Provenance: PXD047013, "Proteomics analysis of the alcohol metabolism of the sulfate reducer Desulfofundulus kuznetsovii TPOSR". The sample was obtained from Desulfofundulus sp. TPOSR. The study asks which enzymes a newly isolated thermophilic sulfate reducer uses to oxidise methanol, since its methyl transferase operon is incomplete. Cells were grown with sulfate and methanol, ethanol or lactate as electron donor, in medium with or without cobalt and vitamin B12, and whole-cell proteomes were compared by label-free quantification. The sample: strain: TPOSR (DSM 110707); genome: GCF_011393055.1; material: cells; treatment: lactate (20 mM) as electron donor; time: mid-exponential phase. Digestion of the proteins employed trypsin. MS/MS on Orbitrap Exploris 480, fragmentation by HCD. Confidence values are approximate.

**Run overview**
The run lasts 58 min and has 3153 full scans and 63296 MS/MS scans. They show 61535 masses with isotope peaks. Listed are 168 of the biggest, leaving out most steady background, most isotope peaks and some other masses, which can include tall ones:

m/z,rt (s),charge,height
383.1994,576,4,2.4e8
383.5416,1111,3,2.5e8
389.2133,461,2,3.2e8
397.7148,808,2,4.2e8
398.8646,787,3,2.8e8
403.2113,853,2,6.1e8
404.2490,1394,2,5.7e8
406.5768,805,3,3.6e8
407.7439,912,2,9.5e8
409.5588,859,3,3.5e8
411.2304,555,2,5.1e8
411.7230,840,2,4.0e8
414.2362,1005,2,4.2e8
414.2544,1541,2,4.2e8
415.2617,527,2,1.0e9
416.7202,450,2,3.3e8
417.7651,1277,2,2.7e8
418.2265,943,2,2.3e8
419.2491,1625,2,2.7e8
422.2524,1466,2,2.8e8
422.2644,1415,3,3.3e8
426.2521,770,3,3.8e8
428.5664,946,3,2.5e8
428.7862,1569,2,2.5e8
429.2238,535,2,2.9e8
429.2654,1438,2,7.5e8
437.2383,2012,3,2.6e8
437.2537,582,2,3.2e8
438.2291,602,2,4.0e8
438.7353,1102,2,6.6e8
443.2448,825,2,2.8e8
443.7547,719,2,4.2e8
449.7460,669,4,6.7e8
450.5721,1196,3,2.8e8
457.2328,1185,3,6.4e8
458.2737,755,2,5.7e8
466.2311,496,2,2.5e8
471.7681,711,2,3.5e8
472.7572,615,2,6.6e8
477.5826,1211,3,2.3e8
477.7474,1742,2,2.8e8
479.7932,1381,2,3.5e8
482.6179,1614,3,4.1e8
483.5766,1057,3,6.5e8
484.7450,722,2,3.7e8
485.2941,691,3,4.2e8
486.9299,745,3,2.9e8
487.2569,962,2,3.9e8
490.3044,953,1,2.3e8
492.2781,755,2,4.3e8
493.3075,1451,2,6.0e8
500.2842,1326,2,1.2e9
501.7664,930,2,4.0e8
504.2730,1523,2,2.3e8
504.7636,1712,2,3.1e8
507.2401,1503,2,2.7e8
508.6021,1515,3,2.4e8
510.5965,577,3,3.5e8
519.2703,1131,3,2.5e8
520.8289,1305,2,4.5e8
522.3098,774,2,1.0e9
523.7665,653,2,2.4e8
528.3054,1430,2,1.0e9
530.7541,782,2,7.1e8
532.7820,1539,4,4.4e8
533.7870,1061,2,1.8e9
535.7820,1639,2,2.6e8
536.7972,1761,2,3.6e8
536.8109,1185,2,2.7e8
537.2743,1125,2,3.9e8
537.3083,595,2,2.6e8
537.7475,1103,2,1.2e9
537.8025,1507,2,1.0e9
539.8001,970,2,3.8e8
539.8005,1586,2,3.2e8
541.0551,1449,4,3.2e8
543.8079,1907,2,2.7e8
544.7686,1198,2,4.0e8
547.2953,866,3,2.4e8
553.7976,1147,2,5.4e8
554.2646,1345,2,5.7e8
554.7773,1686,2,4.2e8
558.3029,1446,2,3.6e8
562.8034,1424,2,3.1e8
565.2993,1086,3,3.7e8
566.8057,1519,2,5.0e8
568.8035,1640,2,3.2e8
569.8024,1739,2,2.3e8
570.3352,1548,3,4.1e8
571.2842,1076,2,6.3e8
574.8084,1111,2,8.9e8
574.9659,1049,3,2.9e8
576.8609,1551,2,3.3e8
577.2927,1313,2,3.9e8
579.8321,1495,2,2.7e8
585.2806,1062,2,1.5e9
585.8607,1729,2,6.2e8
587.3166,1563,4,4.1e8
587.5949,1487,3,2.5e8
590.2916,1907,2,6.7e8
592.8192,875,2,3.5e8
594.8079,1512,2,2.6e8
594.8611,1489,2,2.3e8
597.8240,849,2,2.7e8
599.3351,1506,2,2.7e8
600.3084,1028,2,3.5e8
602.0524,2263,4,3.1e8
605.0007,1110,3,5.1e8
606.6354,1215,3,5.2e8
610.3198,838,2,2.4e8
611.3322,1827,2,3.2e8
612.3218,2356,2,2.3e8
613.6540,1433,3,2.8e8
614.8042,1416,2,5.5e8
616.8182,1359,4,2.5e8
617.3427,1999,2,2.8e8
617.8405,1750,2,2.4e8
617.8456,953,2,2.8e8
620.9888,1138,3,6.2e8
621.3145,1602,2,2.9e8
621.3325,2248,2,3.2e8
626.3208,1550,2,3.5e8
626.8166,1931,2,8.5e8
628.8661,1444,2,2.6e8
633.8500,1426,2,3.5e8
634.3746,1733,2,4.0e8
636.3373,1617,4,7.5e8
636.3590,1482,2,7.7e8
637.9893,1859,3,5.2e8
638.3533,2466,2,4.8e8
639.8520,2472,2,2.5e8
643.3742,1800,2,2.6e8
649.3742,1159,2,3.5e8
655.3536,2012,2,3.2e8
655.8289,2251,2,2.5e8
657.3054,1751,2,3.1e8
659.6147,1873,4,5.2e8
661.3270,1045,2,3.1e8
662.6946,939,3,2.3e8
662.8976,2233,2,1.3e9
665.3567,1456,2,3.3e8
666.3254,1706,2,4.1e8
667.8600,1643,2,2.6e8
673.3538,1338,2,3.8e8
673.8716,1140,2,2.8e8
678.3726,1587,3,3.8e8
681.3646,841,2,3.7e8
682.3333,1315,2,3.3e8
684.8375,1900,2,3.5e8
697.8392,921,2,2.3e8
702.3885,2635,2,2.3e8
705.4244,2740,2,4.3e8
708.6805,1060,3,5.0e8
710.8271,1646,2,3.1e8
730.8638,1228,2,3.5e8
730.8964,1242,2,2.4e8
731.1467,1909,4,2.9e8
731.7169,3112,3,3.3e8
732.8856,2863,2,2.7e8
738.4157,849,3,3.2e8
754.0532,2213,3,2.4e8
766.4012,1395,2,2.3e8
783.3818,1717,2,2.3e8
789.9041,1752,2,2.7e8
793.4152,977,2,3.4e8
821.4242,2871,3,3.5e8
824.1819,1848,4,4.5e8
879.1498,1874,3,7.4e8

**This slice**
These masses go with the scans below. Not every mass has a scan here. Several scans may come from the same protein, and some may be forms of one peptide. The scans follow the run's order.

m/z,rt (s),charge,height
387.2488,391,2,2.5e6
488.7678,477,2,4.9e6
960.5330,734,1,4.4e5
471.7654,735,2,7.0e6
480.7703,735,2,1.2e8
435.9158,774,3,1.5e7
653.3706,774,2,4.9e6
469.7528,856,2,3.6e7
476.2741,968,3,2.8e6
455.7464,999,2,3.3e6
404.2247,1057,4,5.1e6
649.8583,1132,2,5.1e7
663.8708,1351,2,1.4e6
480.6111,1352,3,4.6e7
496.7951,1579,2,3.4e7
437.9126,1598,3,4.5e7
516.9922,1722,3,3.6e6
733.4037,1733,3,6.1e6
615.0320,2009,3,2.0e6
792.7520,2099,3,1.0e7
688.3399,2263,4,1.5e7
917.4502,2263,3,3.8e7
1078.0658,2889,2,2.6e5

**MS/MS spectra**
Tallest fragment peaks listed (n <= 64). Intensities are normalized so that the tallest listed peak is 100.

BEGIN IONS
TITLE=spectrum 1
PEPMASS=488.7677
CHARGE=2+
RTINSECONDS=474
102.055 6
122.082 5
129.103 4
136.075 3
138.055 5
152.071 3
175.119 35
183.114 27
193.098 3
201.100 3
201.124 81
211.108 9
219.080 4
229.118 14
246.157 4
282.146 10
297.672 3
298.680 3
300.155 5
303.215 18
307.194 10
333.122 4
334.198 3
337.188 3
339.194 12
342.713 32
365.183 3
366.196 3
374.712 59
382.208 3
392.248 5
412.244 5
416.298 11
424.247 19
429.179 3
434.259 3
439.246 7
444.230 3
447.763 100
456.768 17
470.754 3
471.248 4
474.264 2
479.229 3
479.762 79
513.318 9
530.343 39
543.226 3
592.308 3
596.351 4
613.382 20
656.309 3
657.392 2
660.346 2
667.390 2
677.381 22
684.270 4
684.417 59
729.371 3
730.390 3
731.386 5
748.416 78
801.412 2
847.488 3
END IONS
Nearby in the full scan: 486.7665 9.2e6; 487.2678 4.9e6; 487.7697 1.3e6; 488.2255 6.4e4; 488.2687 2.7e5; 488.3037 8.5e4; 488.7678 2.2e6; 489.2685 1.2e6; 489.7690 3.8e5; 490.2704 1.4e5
Assignment: EVAM[Oxidation]NIKR
Match confidence: 99%
Peak labels: {"175.119": "y1", "303.215": "y2", "416.298": "y3", "530.343": "y4", "677.381": "y5", "339.194": "y5 2+", "748.416": "y6", "374.712": "y6 2+", "847.488": "y7", "424.247": "y7 2+", "229.118": "b2", "300.155": "b3", "513.318": "y4-NH3", "613.382": "y5-CH4SO", "660.346": "y5-NH3", "307.194": "y5-CH4SO 2+", "684.417": "y6-CH4SO", "731.386": "y6-NH3", "342.713": "y6-CH4SO 2+", "366.196": "y6-NH3 2+", "392.248": "y7-CH4SO 2+", "211.108": "b2-H2O", "282.146": "b3-H2O", "429.179": "b4-H2O", "543.226": "b5-H2O", "656.309": "b6-H2O", "102.055": "a1", "201.124": "a2", "456.768": "precursor-CH4SO 2+", "479.762": "precursor-H2O 2+", "219.080": "internal AM[Oxidation]", "333.122": "internal AM[Oxidation]N"}

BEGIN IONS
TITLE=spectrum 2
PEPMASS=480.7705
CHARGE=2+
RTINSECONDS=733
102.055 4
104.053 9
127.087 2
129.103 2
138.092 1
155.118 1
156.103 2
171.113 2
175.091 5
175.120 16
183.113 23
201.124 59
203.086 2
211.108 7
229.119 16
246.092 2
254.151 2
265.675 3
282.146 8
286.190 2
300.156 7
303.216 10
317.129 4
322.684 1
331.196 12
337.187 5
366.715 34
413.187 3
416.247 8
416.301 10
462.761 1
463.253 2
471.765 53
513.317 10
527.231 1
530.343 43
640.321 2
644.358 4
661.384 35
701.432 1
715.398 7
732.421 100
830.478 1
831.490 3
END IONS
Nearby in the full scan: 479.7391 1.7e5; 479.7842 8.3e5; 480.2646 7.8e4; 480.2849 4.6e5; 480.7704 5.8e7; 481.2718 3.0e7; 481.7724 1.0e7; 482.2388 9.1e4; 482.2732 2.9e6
Compared with scan 1, the neutral mass is about 15.99 Da lighter. Shared peaks include scan 1's b2, b3, y1, y2, y3 and y4. Moved by the same mass, divided by the ion's charge: scan 1's y5 to 661.384, y5 2+ to 331.196, y6 to 732.421, y6 2+ to 366.715, y7 to 831.490.
Assignment: EVAMNIKR
Match confidence: 99%
Peak labels: {"175.120": "y1", "303.216": "y2", "416.301": "y3", "530.343": "y4", "265.675": "y4 2+", "661.384": "y5", "331.196": "y5 2+", "732.421": "y6", "366.715": "y6 2+", "831.490": "y7", "416.247": "y7 2+", "229.119": "b2", "300.156": "b3", "286.190": "y2-NH3", "513.317": "y4-NH3", "644.358": "y5-NH3", "322.684": "y5-NH3 2+", "715.398": "y6-NH3", "211.108": "b2-H2O", "282.146": "b3-H2O", "413.187": "b4-H2O", "527.231": "b5-H2O", "640.321": "b6-H2O", "102.055": "a1", "201.124": "a2", "471.765": "precursor-H2O 2+", "171.113": "internal VA", "175.091": "internal AM-CO", "203.086": "internal AM", "246.092": "internal MN", "317.129": "internal AMN", "104.053": "imm(M)"}

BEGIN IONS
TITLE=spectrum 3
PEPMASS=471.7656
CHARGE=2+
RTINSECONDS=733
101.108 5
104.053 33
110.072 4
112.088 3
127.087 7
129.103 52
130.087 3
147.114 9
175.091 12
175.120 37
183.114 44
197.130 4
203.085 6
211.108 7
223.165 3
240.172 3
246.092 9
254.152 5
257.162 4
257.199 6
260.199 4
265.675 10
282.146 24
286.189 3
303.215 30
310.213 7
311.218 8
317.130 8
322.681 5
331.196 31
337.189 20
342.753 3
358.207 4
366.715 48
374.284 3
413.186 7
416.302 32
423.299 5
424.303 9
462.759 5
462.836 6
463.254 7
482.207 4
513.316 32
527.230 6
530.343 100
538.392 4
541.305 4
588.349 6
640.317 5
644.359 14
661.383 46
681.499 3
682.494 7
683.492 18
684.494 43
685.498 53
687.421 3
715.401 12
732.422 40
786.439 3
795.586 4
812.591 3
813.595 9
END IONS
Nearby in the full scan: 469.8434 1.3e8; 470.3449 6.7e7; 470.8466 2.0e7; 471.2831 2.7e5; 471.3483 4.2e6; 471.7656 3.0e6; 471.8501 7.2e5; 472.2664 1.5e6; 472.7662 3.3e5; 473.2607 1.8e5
Against scan 2, the neutral mass is about 18.01 Da lighter. Recurring here: that scan's y2, y3, y4, y4 2+, y5, y5 2+, y6 and y6 2+. Moved by the same mass: scan 2's b2 to 211.108, b3 to 282.146.
Assignment: [Glu->pyro-Glu]-EVAMNIKR
Match confidence: 75%
Other contenders: another sequence or form (25%)
Peak labels: {"175.120": "y1", "303.215": "y2", "416.302": "y3", "530.343": "y4", "265.675": "y4 2+", "661.383": "y5", "331.196": "y5 2+", "732.422": "y6", "366.715": "y6 2+", "211.108": "b2", "282.146": "b3", "413.186": "b4", "527.230": "b5", "640.317": "b6", "286.189": "y2-NH3", "513.316": "y4-NH3", "257.162": "y4-NH3 2+", "644.359": "y5-NH3", "322.681": "y5-NH3 2+", "715.401": "y6-NH3", "183.114": "a2", "254.152": "a3", "462.759": "precursor-H2O 2+", "463.254": "precursor-NH3 2+", "175.091": "internal AM-CO", "203.085": "internal AM", "246.092": "internal MN", "317.130": "internal AMN", "101.108": "imm(K)", "104.053": "imm(M)", "112.088": "imm(R-NH3)"}

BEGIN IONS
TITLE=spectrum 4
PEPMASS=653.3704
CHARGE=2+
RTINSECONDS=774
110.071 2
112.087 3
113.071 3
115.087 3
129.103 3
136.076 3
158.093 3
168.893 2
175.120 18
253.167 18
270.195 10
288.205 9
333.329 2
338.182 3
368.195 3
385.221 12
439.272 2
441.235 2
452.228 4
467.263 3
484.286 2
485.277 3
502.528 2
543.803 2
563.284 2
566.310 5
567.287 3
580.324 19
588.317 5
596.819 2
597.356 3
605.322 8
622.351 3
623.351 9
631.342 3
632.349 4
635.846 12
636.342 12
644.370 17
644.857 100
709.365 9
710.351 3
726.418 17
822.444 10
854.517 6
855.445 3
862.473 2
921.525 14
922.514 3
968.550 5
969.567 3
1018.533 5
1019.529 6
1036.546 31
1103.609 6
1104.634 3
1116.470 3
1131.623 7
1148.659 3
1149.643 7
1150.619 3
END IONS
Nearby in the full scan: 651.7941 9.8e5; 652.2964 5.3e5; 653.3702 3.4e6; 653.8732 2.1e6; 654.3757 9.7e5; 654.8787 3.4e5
Assignment: LRDVIEKNYR
Match confidence: 99%
Peak labels: {"175.120": "y1", "338.182": "y2", "452.228": "y3", "580.324": "y4", "709.365": "y5", "822.444": "y6", "921.525": "y7", "1036.546": "y8", "596.819": "y9 2+", "270.195": "b2", "385.221": "b3", "484.286": "b4", "726.418": "b6", "854.517": "b7", "968.550": "b8", "1131.623": "b9", "566.310": "b9 2+", "158.093": "y1-NH3", "563.284": "y4-NH3", "1018.533": "y8-H2O", "1019.529": "y8-NH3", "588.317": "y9-NH3 2+", "253.167": "b2-NH3", "368.195": "b3-NH3", "467.263": "b4-NH3", "644.370": "precursor-H2O 2+", "644.857": "precursor-NH3 2+", "485.277": "internal IEKN", "112.087": "imm(R-NH3)", "136.076": "imm(Y)"}

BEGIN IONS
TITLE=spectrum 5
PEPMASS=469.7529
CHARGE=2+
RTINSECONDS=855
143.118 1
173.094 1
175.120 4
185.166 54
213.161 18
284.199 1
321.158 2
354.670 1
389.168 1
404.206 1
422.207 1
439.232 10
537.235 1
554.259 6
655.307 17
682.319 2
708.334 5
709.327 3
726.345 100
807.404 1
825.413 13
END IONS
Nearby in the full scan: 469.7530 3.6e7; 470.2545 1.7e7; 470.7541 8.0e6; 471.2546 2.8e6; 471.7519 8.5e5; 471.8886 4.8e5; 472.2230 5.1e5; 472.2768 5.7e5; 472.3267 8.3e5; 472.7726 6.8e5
Assignment: LVATDTYR
Match confidence: 99%
Peak labels: {"175.120": "y1", "439.232": "y3", "554.259": "y4", "655.307": "y5", "726.345": "y6", "825.413": "y7", "213.161": "b2", "284.199": "b3", "321.158": "y2-NH3", "422.207": "y3-NH3", "537.235": "y4-NH3", "708.334": "y6-H2O", "354.670": "y6-H2O 2+", "807.404": "y7-H2O", "404.206": "y7-H2O 2+", "185.166": "a2", "173.094": "internal AT", "389.168": "internal ATDT"}

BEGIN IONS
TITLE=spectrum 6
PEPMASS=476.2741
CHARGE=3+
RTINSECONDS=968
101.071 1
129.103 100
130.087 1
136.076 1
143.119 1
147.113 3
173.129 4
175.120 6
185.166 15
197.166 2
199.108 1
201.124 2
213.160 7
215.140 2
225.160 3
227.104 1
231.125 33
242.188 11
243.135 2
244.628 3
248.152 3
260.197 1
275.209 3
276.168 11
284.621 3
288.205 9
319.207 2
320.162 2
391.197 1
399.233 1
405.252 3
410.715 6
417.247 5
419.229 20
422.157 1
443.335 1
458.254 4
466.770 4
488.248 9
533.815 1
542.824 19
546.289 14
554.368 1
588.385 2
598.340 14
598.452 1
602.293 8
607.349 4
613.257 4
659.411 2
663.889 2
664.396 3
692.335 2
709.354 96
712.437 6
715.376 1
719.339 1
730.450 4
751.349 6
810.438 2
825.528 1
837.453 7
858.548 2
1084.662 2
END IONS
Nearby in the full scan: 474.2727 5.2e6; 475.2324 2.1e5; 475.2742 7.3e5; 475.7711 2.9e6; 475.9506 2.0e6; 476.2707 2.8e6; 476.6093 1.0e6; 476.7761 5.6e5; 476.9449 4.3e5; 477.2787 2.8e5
Assignment: KILAQTGINPDTR
Match confidence: 90%
Peak labels: {"175.120": "y1", "276.168": "y2", "391.197": "y3", "488.248": "y4", "244.628": "y4 2+", "602.293": "y5", "715.376": "y6", "242.188": "b2", "554.368": "b5", "712.437": "b7", "825.528": "b8", "225.160": "b2-NH3", "319.207": "b6-H2O 2+", "101.071": "imm(Q)"}

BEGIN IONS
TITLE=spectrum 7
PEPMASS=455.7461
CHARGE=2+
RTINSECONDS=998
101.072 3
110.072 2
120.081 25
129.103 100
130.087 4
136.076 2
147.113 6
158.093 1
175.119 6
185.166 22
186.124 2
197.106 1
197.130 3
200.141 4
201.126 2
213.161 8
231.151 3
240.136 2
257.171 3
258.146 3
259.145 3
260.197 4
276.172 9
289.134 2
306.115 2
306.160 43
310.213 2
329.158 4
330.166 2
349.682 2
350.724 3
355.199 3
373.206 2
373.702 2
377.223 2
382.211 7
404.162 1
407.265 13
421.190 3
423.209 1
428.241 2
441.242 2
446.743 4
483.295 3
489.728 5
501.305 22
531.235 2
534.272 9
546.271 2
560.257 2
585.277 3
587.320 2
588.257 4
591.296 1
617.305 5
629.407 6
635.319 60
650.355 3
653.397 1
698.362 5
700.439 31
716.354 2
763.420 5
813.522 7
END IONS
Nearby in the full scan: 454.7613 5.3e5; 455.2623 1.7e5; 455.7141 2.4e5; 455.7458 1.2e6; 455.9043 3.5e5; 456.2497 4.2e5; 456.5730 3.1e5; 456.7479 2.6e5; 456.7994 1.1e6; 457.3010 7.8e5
Assignment: FKTLDMR
Match confidence: 99%
Peak labels: {"175.119": "y1", "306.160": "y2", "421.190": "y3", "534.272": "y4", "635.319": "y5", "763.420": "y6", "382.211": "y6 2+", "276.172": "b2", "377.223": "b3", "158.093": "y1-NH3", "289.134": "y2-NH3", "404.162": "y3-NH3", "617.305": "y5-H2O", "373.206": "y6-H2O 2+", "373.702": "y6-NH3 2+", "259.145": "b2-NH3", "587.320": "b5-H2O", "446.743": "precursor-H2O 2+", "330.166": "internal TLD", "120.081": "imm(F)"}

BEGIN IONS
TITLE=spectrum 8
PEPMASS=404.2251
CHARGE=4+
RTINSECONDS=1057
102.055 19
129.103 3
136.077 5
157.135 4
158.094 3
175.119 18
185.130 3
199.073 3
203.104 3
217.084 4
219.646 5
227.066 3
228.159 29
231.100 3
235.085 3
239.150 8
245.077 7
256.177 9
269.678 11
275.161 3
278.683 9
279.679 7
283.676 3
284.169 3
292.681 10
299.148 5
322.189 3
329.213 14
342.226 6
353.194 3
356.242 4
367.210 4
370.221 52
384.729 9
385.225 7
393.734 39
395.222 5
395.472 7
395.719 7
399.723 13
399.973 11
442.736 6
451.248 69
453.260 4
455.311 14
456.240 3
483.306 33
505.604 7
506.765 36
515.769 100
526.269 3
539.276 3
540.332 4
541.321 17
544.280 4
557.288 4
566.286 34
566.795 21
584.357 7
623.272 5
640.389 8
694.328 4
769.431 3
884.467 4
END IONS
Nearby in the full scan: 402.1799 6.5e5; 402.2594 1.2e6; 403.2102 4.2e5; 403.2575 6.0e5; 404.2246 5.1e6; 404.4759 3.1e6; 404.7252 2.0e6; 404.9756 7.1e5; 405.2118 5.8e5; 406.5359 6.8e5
Assignment: VRNLTEDEVNRLR
Match confidence: 99%
Peak labels: {"175.119": "y1", "279.679": "y4 2+", "329.213": "y5 2+", "393.734": "y6 2+", "451.248": "y7 2+", "515.769": "y8 2+", "505.604": "y12 3+", "256.177": "b2", "370.221": "b3", "483.306": "b4", "584.357": "b5", "292.681": "b5 2+", "158.094": "y1-NH3", "541.321": "y4-NH3", "640.389": "y5-NH3", "769.431": "y6-NH3", "384.729": "y6-H2O 2+", "385.225": "y6-NH3 2+", "884.467": "y7-NH3", "442.736": "y7-NH3 2+", "506.765": "y8-H2O 2+", "557.288": "y9-H2O 2+", "239.150": "b2-NH3", "353.194": "b3-NH3", "283.676": "b5-H2O 2+", "284.169": "b5-NH3 2+", "342.226": "a3", "455.311": "a4", "399.723": "precursor-H2O 4+", "203.104": "internal TE-CO", "217.084": "internal ED-CO", "227.066": "internal ED-H2O", "231.100": "internal TE", "245.077": "internal ED", "102.055": "imm(E)", "399.973": "precursor-H2O 4+ isotope"}

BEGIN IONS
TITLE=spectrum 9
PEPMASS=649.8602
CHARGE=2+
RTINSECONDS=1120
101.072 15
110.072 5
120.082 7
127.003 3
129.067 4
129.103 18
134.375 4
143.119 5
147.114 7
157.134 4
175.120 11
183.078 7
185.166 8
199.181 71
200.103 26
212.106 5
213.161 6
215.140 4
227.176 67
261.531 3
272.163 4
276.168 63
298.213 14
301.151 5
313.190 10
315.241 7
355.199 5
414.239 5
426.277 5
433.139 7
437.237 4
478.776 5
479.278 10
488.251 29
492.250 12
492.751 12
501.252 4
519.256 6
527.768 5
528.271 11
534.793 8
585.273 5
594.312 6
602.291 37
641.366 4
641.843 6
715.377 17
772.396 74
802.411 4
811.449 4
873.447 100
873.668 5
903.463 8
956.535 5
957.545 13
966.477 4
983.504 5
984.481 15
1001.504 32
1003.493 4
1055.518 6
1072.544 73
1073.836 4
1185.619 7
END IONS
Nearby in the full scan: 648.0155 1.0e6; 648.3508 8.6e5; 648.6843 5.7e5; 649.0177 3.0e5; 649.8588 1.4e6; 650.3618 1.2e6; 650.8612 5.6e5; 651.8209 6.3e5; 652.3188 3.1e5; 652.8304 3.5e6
Relative to scan 6, the neutral mass is about 128.09 Da lighter. Shared peaks include that scan's y1, y2, y4, y5 and y6. Moved by the same mass: that scan's b5 to 426.277 (b4 here).
Assignment: ILAQTGINPDTR
Match confidence: 99%
Peak labels: {"175.120": "y1", "276.168": "y2", "488.251": "y4", "602.291": "y5", "715.377": "y6", "772.396": "y7", "873.447": "y8", "1001.504": "y9", "501.252": "y9 2+", "1072.544": "y10", "1185.619": "y11", "227.176": "b2", "298.213": "b3", "426.277": "b4", "983.504": "y9-H2O", "984.481": "y9-NH3", "492.250": "y9-H2O 2+", "1055.518": "y10-NH3", "527.768": "y10-H2O 2+", "199.181": "a2", "200.103": "internal AQ", "212.106": "internal NP", "272.163": "internal TGI", "301.151": "internal AQT", "313.190": "internal LAQ", "414.239": "internal LAQT", "101.072": "imm(Q)", "492.751": "y9-H2O 2+ isotope"}

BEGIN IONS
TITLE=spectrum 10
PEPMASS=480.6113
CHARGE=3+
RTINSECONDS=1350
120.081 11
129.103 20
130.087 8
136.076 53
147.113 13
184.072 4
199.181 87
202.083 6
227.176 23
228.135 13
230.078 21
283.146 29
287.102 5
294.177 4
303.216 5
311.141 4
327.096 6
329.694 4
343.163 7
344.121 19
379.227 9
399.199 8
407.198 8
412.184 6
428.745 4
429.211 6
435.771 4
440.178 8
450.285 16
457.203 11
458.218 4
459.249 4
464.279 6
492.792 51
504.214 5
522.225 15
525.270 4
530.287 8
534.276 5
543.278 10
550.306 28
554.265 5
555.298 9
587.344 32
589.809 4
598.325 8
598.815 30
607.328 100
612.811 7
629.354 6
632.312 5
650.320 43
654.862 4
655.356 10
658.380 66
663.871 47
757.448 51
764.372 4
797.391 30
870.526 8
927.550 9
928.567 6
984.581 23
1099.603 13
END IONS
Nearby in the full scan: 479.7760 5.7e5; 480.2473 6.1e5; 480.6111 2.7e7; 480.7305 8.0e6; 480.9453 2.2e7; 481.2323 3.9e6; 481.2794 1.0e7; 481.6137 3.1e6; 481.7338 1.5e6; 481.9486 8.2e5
Assignment: ILNDGGLVAHFRK
Match confidence: 99%
Peak labels: {"147.113": "y1", "303.216": "y2", "450.285": "y3", "587.344": "y4", "294.177": "y4 2+", "658.380": "y5", "329.694": "y5 2+", "757.448": "y6", "379.227": "y6 2+", "870.526": "y7", "435.771": "y7 2+", "927.550": "y8", "464.279": "y8 2+", "984.581": "y9", "492.792": "y9 2+", "1099.603": "y10", "550.306": "y10 2+", "607.328": "y11 2+", "663.871": "y12 2+", "227.176": "b2", "129.103": "y1-H2O", "130.087": "y1-NH3", "598.325": "y11-H2O 2+", "598.815": "y11-NH3 2+", "654.862": "y12-H2O 2+", "655.356": "y12-NH3 2+", "199.181": "a2", "202.083": "internal ND-CO", "228.135": "internal LN", "230.078": "internal ND", "287.102": "internal NDG", "343.163": "internal LND", "344.121": "internal NDGG", "120.081": "imm(F)"}

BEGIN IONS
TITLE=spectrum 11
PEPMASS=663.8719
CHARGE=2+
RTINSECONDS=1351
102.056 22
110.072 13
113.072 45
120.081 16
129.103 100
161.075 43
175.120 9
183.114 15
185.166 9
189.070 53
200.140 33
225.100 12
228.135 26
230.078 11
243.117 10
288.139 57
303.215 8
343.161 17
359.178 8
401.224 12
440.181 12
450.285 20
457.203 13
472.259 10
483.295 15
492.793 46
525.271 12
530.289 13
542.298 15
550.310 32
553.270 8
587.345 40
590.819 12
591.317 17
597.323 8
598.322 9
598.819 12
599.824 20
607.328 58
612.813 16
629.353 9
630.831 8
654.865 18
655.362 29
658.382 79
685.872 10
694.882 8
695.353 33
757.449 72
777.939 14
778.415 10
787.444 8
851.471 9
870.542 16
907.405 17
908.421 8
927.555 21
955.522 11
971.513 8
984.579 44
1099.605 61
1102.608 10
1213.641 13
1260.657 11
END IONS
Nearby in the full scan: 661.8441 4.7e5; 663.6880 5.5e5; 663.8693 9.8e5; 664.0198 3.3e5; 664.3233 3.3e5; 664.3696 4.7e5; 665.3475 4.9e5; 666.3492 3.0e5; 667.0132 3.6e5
Against scan 10, this peptide measures about 113.08 Da lighter. The two peak together, so the shorter may have broken off the longer in the ion source. The peaks in common include scan 10's y6, y7, y8, y9, y9 2+, y10, y10 2+ and y11 2+.
Assignment: LNDGGLVAHFRK
Match confidence: 99%
Peak labels: {"303.215": "y2", "450.285": "y3", "587.345": "y4", "658.382": "y5", "757.449": "y6", "870.542": "y7", "927.555": "y8", "984.579": "y9", "492.793": "y9 2+", "1099.605": "y10", "550.310": "y10 2+", "1213.641": "y11", "607.328": "y11 2+", "228.135": "b2", "343.161": "b3", "457.203": "b5", "590.819": "b11 2+", "129.103": "y1-H2O", "598.322": "y11-H2O 2+", "598.819": "y11-NH3 2+", "440.181": "b5-NH3", "553.270": "b6-NH3", "200.140": "a2", "654.865": "precursor-H2O 2+", "655.362": "precursor-NH3 2+", "230.078": "internal ND", "110.072": "imm(H)", "120.081": "imm(F)"}

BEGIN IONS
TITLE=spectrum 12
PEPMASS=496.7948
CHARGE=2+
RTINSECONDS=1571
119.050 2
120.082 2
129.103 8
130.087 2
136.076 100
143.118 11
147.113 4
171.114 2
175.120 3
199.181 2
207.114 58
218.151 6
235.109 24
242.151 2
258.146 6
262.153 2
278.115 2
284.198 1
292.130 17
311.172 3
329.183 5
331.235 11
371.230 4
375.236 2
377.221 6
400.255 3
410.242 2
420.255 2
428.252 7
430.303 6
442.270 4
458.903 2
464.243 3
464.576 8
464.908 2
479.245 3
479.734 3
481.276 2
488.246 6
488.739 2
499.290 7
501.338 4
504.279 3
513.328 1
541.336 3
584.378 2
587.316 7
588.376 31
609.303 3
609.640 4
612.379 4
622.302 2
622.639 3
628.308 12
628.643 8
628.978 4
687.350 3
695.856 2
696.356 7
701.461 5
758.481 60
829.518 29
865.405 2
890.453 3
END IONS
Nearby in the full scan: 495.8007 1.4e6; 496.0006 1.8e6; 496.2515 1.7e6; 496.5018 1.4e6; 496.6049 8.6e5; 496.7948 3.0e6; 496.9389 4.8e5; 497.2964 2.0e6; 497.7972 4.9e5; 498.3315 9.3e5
Assignment: YAGISAVLAK
Match confidence: 99%
Peak labels: {"147.113": "y1", "218.151": "y2", "331.235": "y3", "430.303": "y4", "501.338": "y5", "588.376": "y6", "701.461": "y7", "758.481": "y8", "829.518": "y9", "235.109": "b2", "292.130": "b3", "129.103": "y1-H2O", "130.087": "y1-NH3", "371.230": "y8-NH3 2+", "207.114": "a2", "143.118": "internal GI-CO", "171.114": "internal GI", "242.151": "internal AGI", "258.146": "internal GIS", "284.198": "internal AVL", "329.183": "internal AGIS", "136.076": "imm(Y)"}

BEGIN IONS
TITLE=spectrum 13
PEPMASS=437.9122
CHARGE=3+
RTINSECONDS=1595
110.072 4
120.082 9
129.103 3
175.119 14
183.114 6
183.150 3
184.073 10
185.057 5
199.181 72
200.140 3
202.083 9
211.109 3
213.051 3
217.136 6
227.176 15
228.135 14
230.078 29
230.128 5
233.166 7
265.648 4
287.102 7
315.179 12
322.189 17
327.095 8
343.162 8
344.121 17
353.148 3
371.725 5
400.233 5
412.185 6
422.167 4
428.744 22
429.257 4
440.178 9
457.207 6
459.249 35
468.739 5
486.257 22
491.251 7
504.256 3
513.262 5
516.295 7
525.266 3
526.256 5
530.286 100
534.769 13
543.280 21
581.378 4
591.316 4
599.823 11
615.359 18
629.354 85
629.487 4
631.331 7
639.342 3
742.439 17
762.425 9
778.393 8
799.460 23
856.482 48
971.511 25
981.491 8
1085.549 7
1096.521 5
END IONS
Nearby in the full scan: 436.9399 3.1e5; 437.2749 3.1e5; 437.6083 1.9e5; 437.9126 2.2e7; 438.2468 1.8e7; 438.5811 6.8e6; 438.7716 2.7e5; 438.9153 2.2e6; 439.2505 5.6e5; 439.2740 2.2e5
Against scan 10, this peptide measures about 128.10 Da lighter. The peaks in common include that scan's b2. Moved by the same mass, divided by the ion's charge: scan 10's y2 to 175.119 (y1 here), y3 to 322.189 (y2 here), y4 to 459.249 (y3 here), y4 2+ to 230.128 (y3 2+ here), y5 to 530.286 (y4 here).
Assignment: ILNDGGLVAHFR
Match confidence: 99%
Peak labels: {"175.119": "y1", "322.189": "y2", "459.249": "y3", "230.128": "y3 2+", "530.286": "y4", "265.648": "y4 2+", "629.354": "y5", "315.179": "y5 2+", "742.439": "y6", "371.725": "y6 2+", "799.460": "y7", "400.233": "y7 2+", "856.482": "y8", "428.744": "y8 2+", "971.511": "y9", "486.257": "y9 2+", "1085.549": "y10", "543.280": "y10 2+", "599.823": "y11 2+", "227.176": "b2", "534.769": "y10-NH3 2+", "199.181": "a2", "200.140": "internal LN-CO", "202.083": "internal ND-CO", "228.135": "internal LN", "230.078": "internal ND", "287.102": "internal NDG", "343.162": "internal LND", "344.121": "internal NDGG", "110.072": "imm(H)", "120.082": "imm(F)"}

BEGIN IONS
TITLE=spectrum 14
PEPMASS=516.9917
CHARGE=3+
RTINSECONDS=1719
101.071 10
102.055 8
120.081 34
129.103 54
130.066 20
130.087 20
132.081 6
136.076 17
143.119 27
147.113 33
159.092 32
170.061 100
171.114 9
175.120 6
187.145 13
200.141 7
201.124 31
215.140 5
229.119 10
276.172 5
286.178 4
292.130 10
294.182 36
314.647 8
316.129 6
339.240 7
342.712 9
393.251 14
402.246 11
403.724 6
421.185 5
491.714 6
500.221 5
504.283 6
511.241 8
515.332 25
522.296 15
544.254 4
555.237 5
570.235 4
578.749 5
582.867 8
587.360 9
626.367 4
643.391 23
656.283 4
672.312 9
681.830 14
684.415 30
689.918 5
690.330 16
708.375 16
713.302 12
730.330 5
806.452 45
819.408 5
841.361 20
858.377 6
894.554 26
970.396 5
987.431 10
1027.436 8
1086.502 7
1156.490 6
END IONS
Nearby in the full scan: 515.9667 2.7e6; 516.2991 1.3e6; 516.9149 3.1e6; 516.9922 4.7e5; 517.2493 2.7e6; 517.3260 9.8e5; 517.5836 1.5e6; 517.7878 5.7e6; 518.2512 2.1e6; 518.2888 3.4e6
Assignment: GLTIAAKPLPPVMIK
Match confidence: 90%
Peak labels: {"147.113": "y1", "587.360": "y5", "294.182": "y5 2+", "684.415": "y6", "342.712": "y6 2+", "894.554": "y8", "582.867": "y11 2+", "171.114": "b2", "129.103": "y1-H2O", "130.087": "y1-NH3", "143.119": "a2", "286.178": "internal TIA", "339.240": "internal KPL"}

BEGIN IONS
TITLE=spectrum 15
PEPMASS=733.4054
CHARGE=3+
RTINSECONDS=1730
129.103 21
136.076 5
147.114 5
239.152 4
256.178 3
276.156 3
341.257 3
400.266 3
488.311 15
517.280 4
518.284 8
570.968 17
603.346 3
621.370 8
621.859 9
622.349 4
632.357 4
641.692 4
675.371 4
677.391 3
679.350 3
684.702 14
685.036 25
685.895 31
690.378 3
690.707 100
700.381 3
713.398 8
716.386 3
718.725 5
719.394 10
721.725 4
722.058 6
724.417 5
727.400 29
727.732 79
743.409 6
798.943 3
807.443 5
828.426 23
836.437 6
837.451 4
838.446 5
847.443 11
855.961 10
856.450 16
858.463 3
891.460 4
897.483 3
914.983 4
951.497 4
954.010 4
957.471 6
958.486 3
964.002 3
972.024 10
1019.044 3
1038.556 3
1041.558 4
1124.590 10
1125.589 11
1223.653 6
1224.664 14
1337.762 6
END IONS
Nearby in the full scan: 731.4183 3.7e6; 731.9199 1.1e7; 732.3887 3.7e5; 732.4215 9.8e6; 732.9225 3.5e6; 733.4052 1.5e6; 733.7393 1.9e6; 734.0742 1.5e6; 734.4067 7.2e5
Relative to scan 8, this peptide measures about 584.32 Da heavier. Shared peaks include that scan's b2. Shifted by that mass, divided by the ion's charge: that scan's y5 2+ to 621.370 (y10 2+ here), y6 2+ to 685.895 (y11 2+ here), y7 2+ to 743.409 (y12 2+ here), y12 3+ to 700.381 (y17 3+ here).
Assignment: VRNLTEDEVNRLRDVIEK
Match confidence: 99%
Peak labels: {"147.114": "y1", "276.156": "y2", "488.311": "y4", "603.346": "y5", "621.370": "y10 2+", "685.895": "y11 2+", "743.409": "y12 2+", "858.463": "y14 2+", "972.024": "y16 2+", "700.381": "y17 3+", "256.178": "b2", "713.398": "b6", "828.426": "b7", "957.471": "b8", "855.961": "b14 2+", "129.103": "y1-H2O", "1041.558": "y17-NH3 2+", "239.152": "b2-NH3", "847.443": "b14-NH3 2+", "727.400": "precursor-H2O 3+", "727.732": "precursor-NH3 3+"}

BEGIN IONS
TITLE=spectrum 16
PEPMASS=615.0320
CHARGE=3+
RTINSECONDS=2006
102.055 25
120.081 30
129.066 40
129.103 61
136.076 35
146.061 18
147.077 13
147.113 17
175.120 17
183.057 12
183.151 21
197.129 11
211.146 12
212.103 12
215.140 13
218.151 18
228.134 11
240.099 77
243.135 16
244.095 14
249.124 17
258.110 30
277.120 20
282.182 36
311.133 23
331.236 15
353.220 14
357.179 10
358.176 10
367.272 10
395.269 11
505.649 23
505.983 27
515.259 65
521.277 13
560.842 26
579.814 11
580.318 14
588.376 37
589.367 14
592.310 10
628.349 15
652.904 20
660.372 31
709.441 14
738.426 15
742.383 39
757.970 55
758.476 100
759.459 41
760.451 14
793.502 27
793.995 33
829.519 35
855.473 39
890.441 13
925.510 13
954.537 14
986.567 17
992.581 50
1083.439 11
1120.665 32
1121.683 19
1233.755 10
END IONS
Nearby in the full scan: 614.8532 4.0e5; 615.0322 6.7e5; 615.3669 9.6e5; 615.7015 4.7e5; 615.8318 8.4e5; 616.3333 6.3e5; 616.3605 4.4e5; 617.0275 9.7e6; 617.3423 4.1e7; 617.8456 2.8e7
Against scan 12, this peptide measures about 850.50 Da heavier. The peaks in common include that scan's y1, y2, y3, y6, y8 and y9.
Assignment: EQAPLAIKYAGISAVLAK
Match confidence: 99%
Peak labels: {"147.113": "y1", "218.151": "y2", "331.236": "y3", "588.376": "y6", "758.476": "y8", "829.519": "y9", "992.581": "y10", "1120.665": "y11", "560.842": "y11 2+", "1233.755": "y12", "652.904": "y13 2+", "709.441": "y14 2+", "757.970": "y15 2+", "505.649": "y15 3+", "793.502": "y16 2+", "258.110": "b2", "628.349": "b12 2+", "129.103": "y1-H2O", "240.099": "b2-H2O", "311.133": "b3-H2O", "521.277": "b5-H2O", "592.310": "b6-H2O", "102.055": "a1", "129.066": "internal AG", "183.151": "internal PL-CO", "211.146": "internal PL", "282.182": "internal APL", "353.220": "internal APLA", "395.269": "internal PLAI", "136.076": "imm(Y)", "505.983": "y15 3+ isotope"}

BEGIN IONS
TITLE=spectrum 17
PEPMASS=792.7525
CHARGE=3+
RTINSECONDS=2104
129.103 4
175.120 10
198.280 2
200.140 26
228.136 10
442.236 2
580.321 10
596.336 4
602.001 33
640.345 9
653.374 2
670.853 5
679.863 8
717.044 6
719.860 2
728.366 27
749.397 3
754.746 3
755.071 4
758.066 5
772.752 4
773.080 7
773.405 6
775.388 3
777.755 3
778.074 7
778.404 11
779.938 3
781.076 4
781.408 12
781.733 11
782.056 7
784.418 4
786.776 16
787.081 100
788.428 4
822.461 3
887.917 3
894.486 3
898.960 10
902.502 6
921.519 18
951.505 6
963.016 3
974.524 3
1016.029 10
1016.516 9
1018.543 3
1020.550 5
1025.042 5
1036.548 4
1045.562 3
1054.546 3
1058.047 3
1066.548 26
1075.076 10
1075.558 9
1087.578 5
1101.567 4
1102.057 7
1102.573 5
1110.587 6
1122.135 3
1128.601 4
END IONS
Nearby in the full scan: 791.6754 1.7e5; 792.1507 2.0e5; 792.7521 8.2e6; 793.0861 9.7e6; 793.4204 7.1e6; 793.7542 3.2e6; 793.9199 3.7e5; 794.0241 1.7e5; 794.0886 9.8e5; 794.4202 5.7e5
Relative to scan 4, the neutral mass is about 1070.51 Da heavier. Shared peaks include scan 4's y1, y4, y6, y7 and y8. Moved by the same mass, divided by the ion's charge: scan 4's b9 2+ to 1101.567 (b18 2+ here).
Assignment: NLTEDEVNRLRDVIEKNYR
Match confidence: 99%
Peak labels: {"175.120": "y1", "580.321": "y4", "822.461": "y6", "921.519": "y7", "1036.548": "y8", "653.374": "y10 2+", "902.502": "y14 2+", "717.044": "y17 3+", "228.136": "b2", "670.853": "b11 2+", "728.366": "b12 2+", "898.960": "b15 2+", "963.016": "b16 2+", "1101.567": "b18 2+", "1018.543": "y8-H2O", "779.938": "y12-NH3 2+", "951.505": "y15-NH3 2+", "1016.029": "y16-NH3 2+", "1066.548": "y17-NH3 2+", "719.860": "b12-NH3 2+", "200.140": "a2", "787.081": "precursor-NH3 3+"}

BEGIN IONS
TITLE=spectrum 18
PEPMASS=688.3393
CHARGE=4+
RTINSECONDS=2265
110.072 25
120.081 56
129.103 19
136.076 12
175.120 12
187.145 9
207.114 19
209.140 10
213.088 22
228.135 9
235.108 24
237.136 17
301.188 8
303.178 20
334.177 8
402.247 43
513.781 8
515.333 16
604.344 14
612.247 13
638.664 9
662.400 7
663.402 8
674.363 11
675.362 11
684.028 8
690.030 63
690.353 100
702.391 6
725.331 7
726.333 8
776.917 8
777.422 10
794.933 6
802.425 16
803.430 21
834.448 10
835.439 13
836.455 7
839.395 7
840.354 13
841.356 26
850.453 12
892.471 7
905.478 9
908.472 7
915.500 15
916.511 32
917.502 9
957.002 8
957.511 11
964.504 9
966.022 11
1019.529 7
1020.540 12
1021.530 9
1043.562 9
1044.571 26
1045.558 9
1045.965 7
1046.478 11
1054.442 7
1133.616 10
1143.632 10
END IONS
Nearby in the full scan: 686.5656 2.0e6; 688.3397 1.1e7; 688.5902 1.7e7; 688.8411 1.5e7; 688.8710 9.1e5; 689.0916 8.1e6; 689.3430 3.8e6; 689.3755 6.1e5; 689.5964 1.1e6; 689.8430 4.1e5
Assignment: HVMEDLDPDFYQKINAGDFIVAGR
Match confidence: 99%
Peak labels: {"175.120": "y1", "303.178": "y3", "402.247": "y4", "515.333": "y5", "662.400": "y6", "777.422": "y7", "834.448": "y8", "905.478": "y9", "1019.529": "y10", "237.136": "b2", "612.247": "b5", "725.331": "b6", "840.354": "b7", "209.140": "a2", "228.135": "internal VAG", "110.072": "imm(H)", "120.081": "imm(F)", "136.076": "imm(Y)"}
Probably co-isolated: SFVQLQAEWIR (2+, m/z 688.87): b2 235.108, b3 334.177, y5 674.363, y6 802.425, y8 1043.562

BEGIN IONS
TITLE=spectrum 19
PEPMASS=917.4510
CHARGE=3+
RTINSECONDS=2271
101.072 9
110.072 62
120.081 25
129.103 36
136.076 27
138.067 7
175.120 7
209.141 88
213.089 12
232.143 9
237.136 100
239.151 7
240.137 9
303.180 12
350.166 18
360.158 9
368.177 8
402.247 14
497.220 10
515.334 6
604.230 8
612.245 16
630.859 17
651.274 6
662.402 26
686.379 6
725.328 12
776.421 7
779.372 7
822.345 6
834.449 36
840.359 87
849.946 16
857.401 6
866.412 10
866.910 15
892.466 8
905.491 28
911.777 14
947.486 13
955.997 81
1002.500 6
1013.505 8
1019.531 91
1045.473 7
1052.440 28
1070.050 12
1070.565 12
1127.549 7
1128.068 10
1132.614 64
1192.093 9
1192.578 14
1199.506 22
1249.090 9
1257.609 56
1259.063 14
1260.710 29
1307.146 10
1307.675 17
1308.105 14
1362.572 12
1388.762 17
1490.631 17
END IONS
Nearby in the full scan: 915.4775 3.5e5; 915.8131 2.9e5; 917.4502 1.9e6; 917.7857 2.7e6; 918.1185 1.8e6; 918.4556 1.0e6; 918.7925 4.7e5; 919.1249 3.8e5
The same neutral mass as scan 18, at another charge and at about the same time. Recurring here: that scan's y1, y3, y4, y5, y6, y8, y9 and y10.
Assignment: HVMEDLDPDFYQKINAGDFIVAGR
Match confidence: 99%
Peak labels: {"175.120": "y1", "232.143": "y2", "303.180": "y3", "402.247": "y4", "515.334": "y5", "662.402": "y6", "834.449": "y8", "905.491": "y9", "1019.531": "y10", "1132.614": "y11", "1260.710": "y12", "630.859": "y12 2+", "1388.762": "y13", "776.421": "y14 2+", "849.946": "y15 2+", "955.997": "y17 2+", "1013.505": "y18 2+", "1070.050": "y19 2+", "1192.093": "y21 2+", "1257.609": "y22 2+", "1307.146": "y23 2+", "237.136": "b2", "368.177": "b3", "497.220": "b4", "612.245": "b5", "725.328": "b6", "840.359": "b7", "1052.440": "b9", "1199.506": "b10", "1362.572": "b11", "1490.631": "b12", "866.412": "b14 2+", "1002.500": "y10-NH3", "686.379": "y13-NH3 2+", "947.486": "y17-NH3 2+", "1249.090": "y22-NH3 2+", "350.166": "b3-H2O", "822.345": "b7-H2O", "857.401": "b14-H2O 2+", "209.141": "a2", "911.777": "precursor-NH3 3+", "213.089": "internal DP", "360.158": "internal VME", "779.372": "internal PDFYQK", "101.072": "imm(Q)", "110.072": "imm(H)", "120.081": "imm(F)", "136.076": "imm(Y)", "866.910": "b14 2+ isotope"}

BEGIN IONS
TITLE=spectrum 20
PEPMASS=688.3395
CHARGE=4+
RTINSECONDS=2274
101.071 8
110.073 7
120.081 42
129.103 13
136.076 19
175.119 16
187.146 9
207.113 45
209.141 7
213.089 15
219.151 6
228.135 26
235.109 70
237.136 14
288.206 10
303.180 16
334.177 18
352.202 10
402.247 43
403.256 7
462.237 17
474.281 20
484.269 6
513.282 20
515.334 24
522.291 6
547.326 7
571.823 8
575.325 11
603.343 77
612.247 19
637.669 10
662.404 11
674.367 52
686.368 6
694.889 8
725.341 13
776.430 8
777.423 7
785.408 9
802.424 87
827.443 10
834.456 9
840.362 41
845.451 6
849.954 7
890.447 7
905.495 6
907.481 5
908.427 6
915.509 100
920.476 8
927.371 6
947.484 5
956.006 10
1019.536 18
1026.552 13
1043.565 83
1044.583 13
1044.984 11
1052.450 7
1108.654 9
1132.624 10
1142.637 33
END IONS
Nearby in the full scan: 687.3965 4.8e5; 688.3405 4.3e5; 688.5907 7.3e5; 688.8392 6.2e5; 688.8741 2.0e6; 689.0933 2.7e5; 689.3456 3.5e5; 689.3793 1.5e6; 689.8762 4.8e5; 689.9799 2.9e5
Same precursor as scan 18 and at about the same time. The peaks in common include scan 18's y3, y4, y5, y6, y7, y8, y9 and y10.
Assignment: HVMEDLDPDFYQKINAGDFIVAGR
Match confidence: 99%
Peak labels: {"175.119": "y1", "303.180": "y3", "402.247": "y4", "515.334": "y5", "662.404": "y6", "777.423": "y7", "834.456": "y8", "905.495": "y9", "1019.536": "y10", "1132.624": "y11", "694.889": "y13 2+", "776.430": "y14 2+", "849.954": "y15 2+", "907.481": "y16 2+", "956.006": "y17 2+", "637.669": "y17 3+", "237.136": "b2", "612.247": "b5", "725.341": "b6", "840.362": "b7", "1052.450": "b9", "1044.984": "b18 2+", "686.368": "y13-NH3 2+", "947.484": "y17-NH3 2+", "209.141": "a2", "228.135": "internal VAG", "101.071": "imm(Q)", "110.073": "imm(H)", "120.081": "imm(F)", "136.076": "imm(Y)"}
Probably co-isolated: SFVQLQAEWIR (2+, m/z 688.87): b2 235.109, y2 288.206, b3 334.177, b4 462.237, b5 575.325, y5 674.367, y6 802.424, y7 915.509, y8 1043.565, y9 1142.637

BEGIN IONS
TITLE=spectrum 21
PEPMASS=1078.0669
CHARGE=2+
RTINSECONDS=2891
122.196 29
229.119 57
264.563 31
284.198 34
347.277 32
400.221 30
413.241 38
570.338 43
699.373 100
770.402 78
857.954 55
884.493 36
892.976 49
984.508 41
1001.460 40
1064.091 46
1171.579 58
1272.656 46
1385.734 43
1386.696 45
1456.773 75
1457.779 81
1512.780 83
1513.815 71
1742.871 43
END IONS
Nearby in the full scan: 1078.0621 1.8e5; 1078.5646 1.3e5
Assignment: not identified

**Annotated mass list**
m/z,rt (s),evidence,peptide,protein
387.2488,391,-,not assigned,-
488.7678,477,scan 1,EVAM[Oxidation]NIKR,rpsM
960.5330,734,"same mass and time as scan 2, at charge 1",EVAMNIKR,rpsM
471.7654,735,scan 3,[Glu->pyro-Glu]-EVAMNIKR (uncertain),"rpsM, if the peptide is right"
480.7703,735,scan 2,EVAMNIKR,rpsM
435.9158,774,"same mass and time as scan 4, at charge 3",LRDVIEKNYR,rpsM
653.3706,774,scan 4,LRDVIEKNYR,rpsM
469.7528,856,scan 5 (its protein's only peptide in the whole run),LVATDTYR,Beta sliding clamp (A0A1M6D1A6) (rests on one peptide)
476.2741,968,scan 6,KILAQTGINPDTR,rpsM
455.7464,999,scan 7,FKTLDMR,leuD
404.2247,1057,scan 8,VRNLTEDEVNRLR,rpsM
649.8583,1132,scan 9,ILAQTGINPDTR,rpsM
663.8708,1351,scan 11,LNDGGLVAHFRK,leuD
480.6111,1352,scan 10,ILNDGGLVAHFRK,leuD
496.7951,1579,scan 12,YAGISAVLAK,leuD
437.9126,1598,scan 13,ILNDGGLVAHFR,leuD
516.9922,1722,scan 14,GLTIAAKPLPPVMIK,leuD
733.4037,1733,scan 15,VRNLTEDEVNRLRDVIEK,rpsM
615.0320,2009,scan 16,EQAPLAIKYAGISAVLAK,leuD
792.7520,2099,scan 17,NLTEDEVNRLRDVIEKNYR,rpsM
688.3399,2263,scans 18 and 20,HVMEDLDPDFYQKINAGDFIVAGR,leuD
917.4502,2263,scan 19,HVMEDLDPDFYQKINAGDFIVAGR,leuD
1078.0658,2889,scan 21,not assigned,-

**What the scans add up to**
- Scans 1, 2, 4, 6, 8, 9, 15 and 17: 7 peptides of Small ribosomal subunit protein uS13 (rpsM, A0A1M6GA40, Desulfofundulus thermosubterraneus). These scans cover residues 32-65 and 73-80 of its 123 residues. Scan 3 may belong here too.
- Scans 7, 10, 11, 12, 13, 14, 16, 18, 19 and 20: 8 peptides of 3-isopropylmalate dehydratase small subunit (leuD, A0A1M6IT39, Desulfofundulus thermosubterraneus). These scans cover residues 26-32, 37-60, 69-86 and 132-159 of its 166 residues.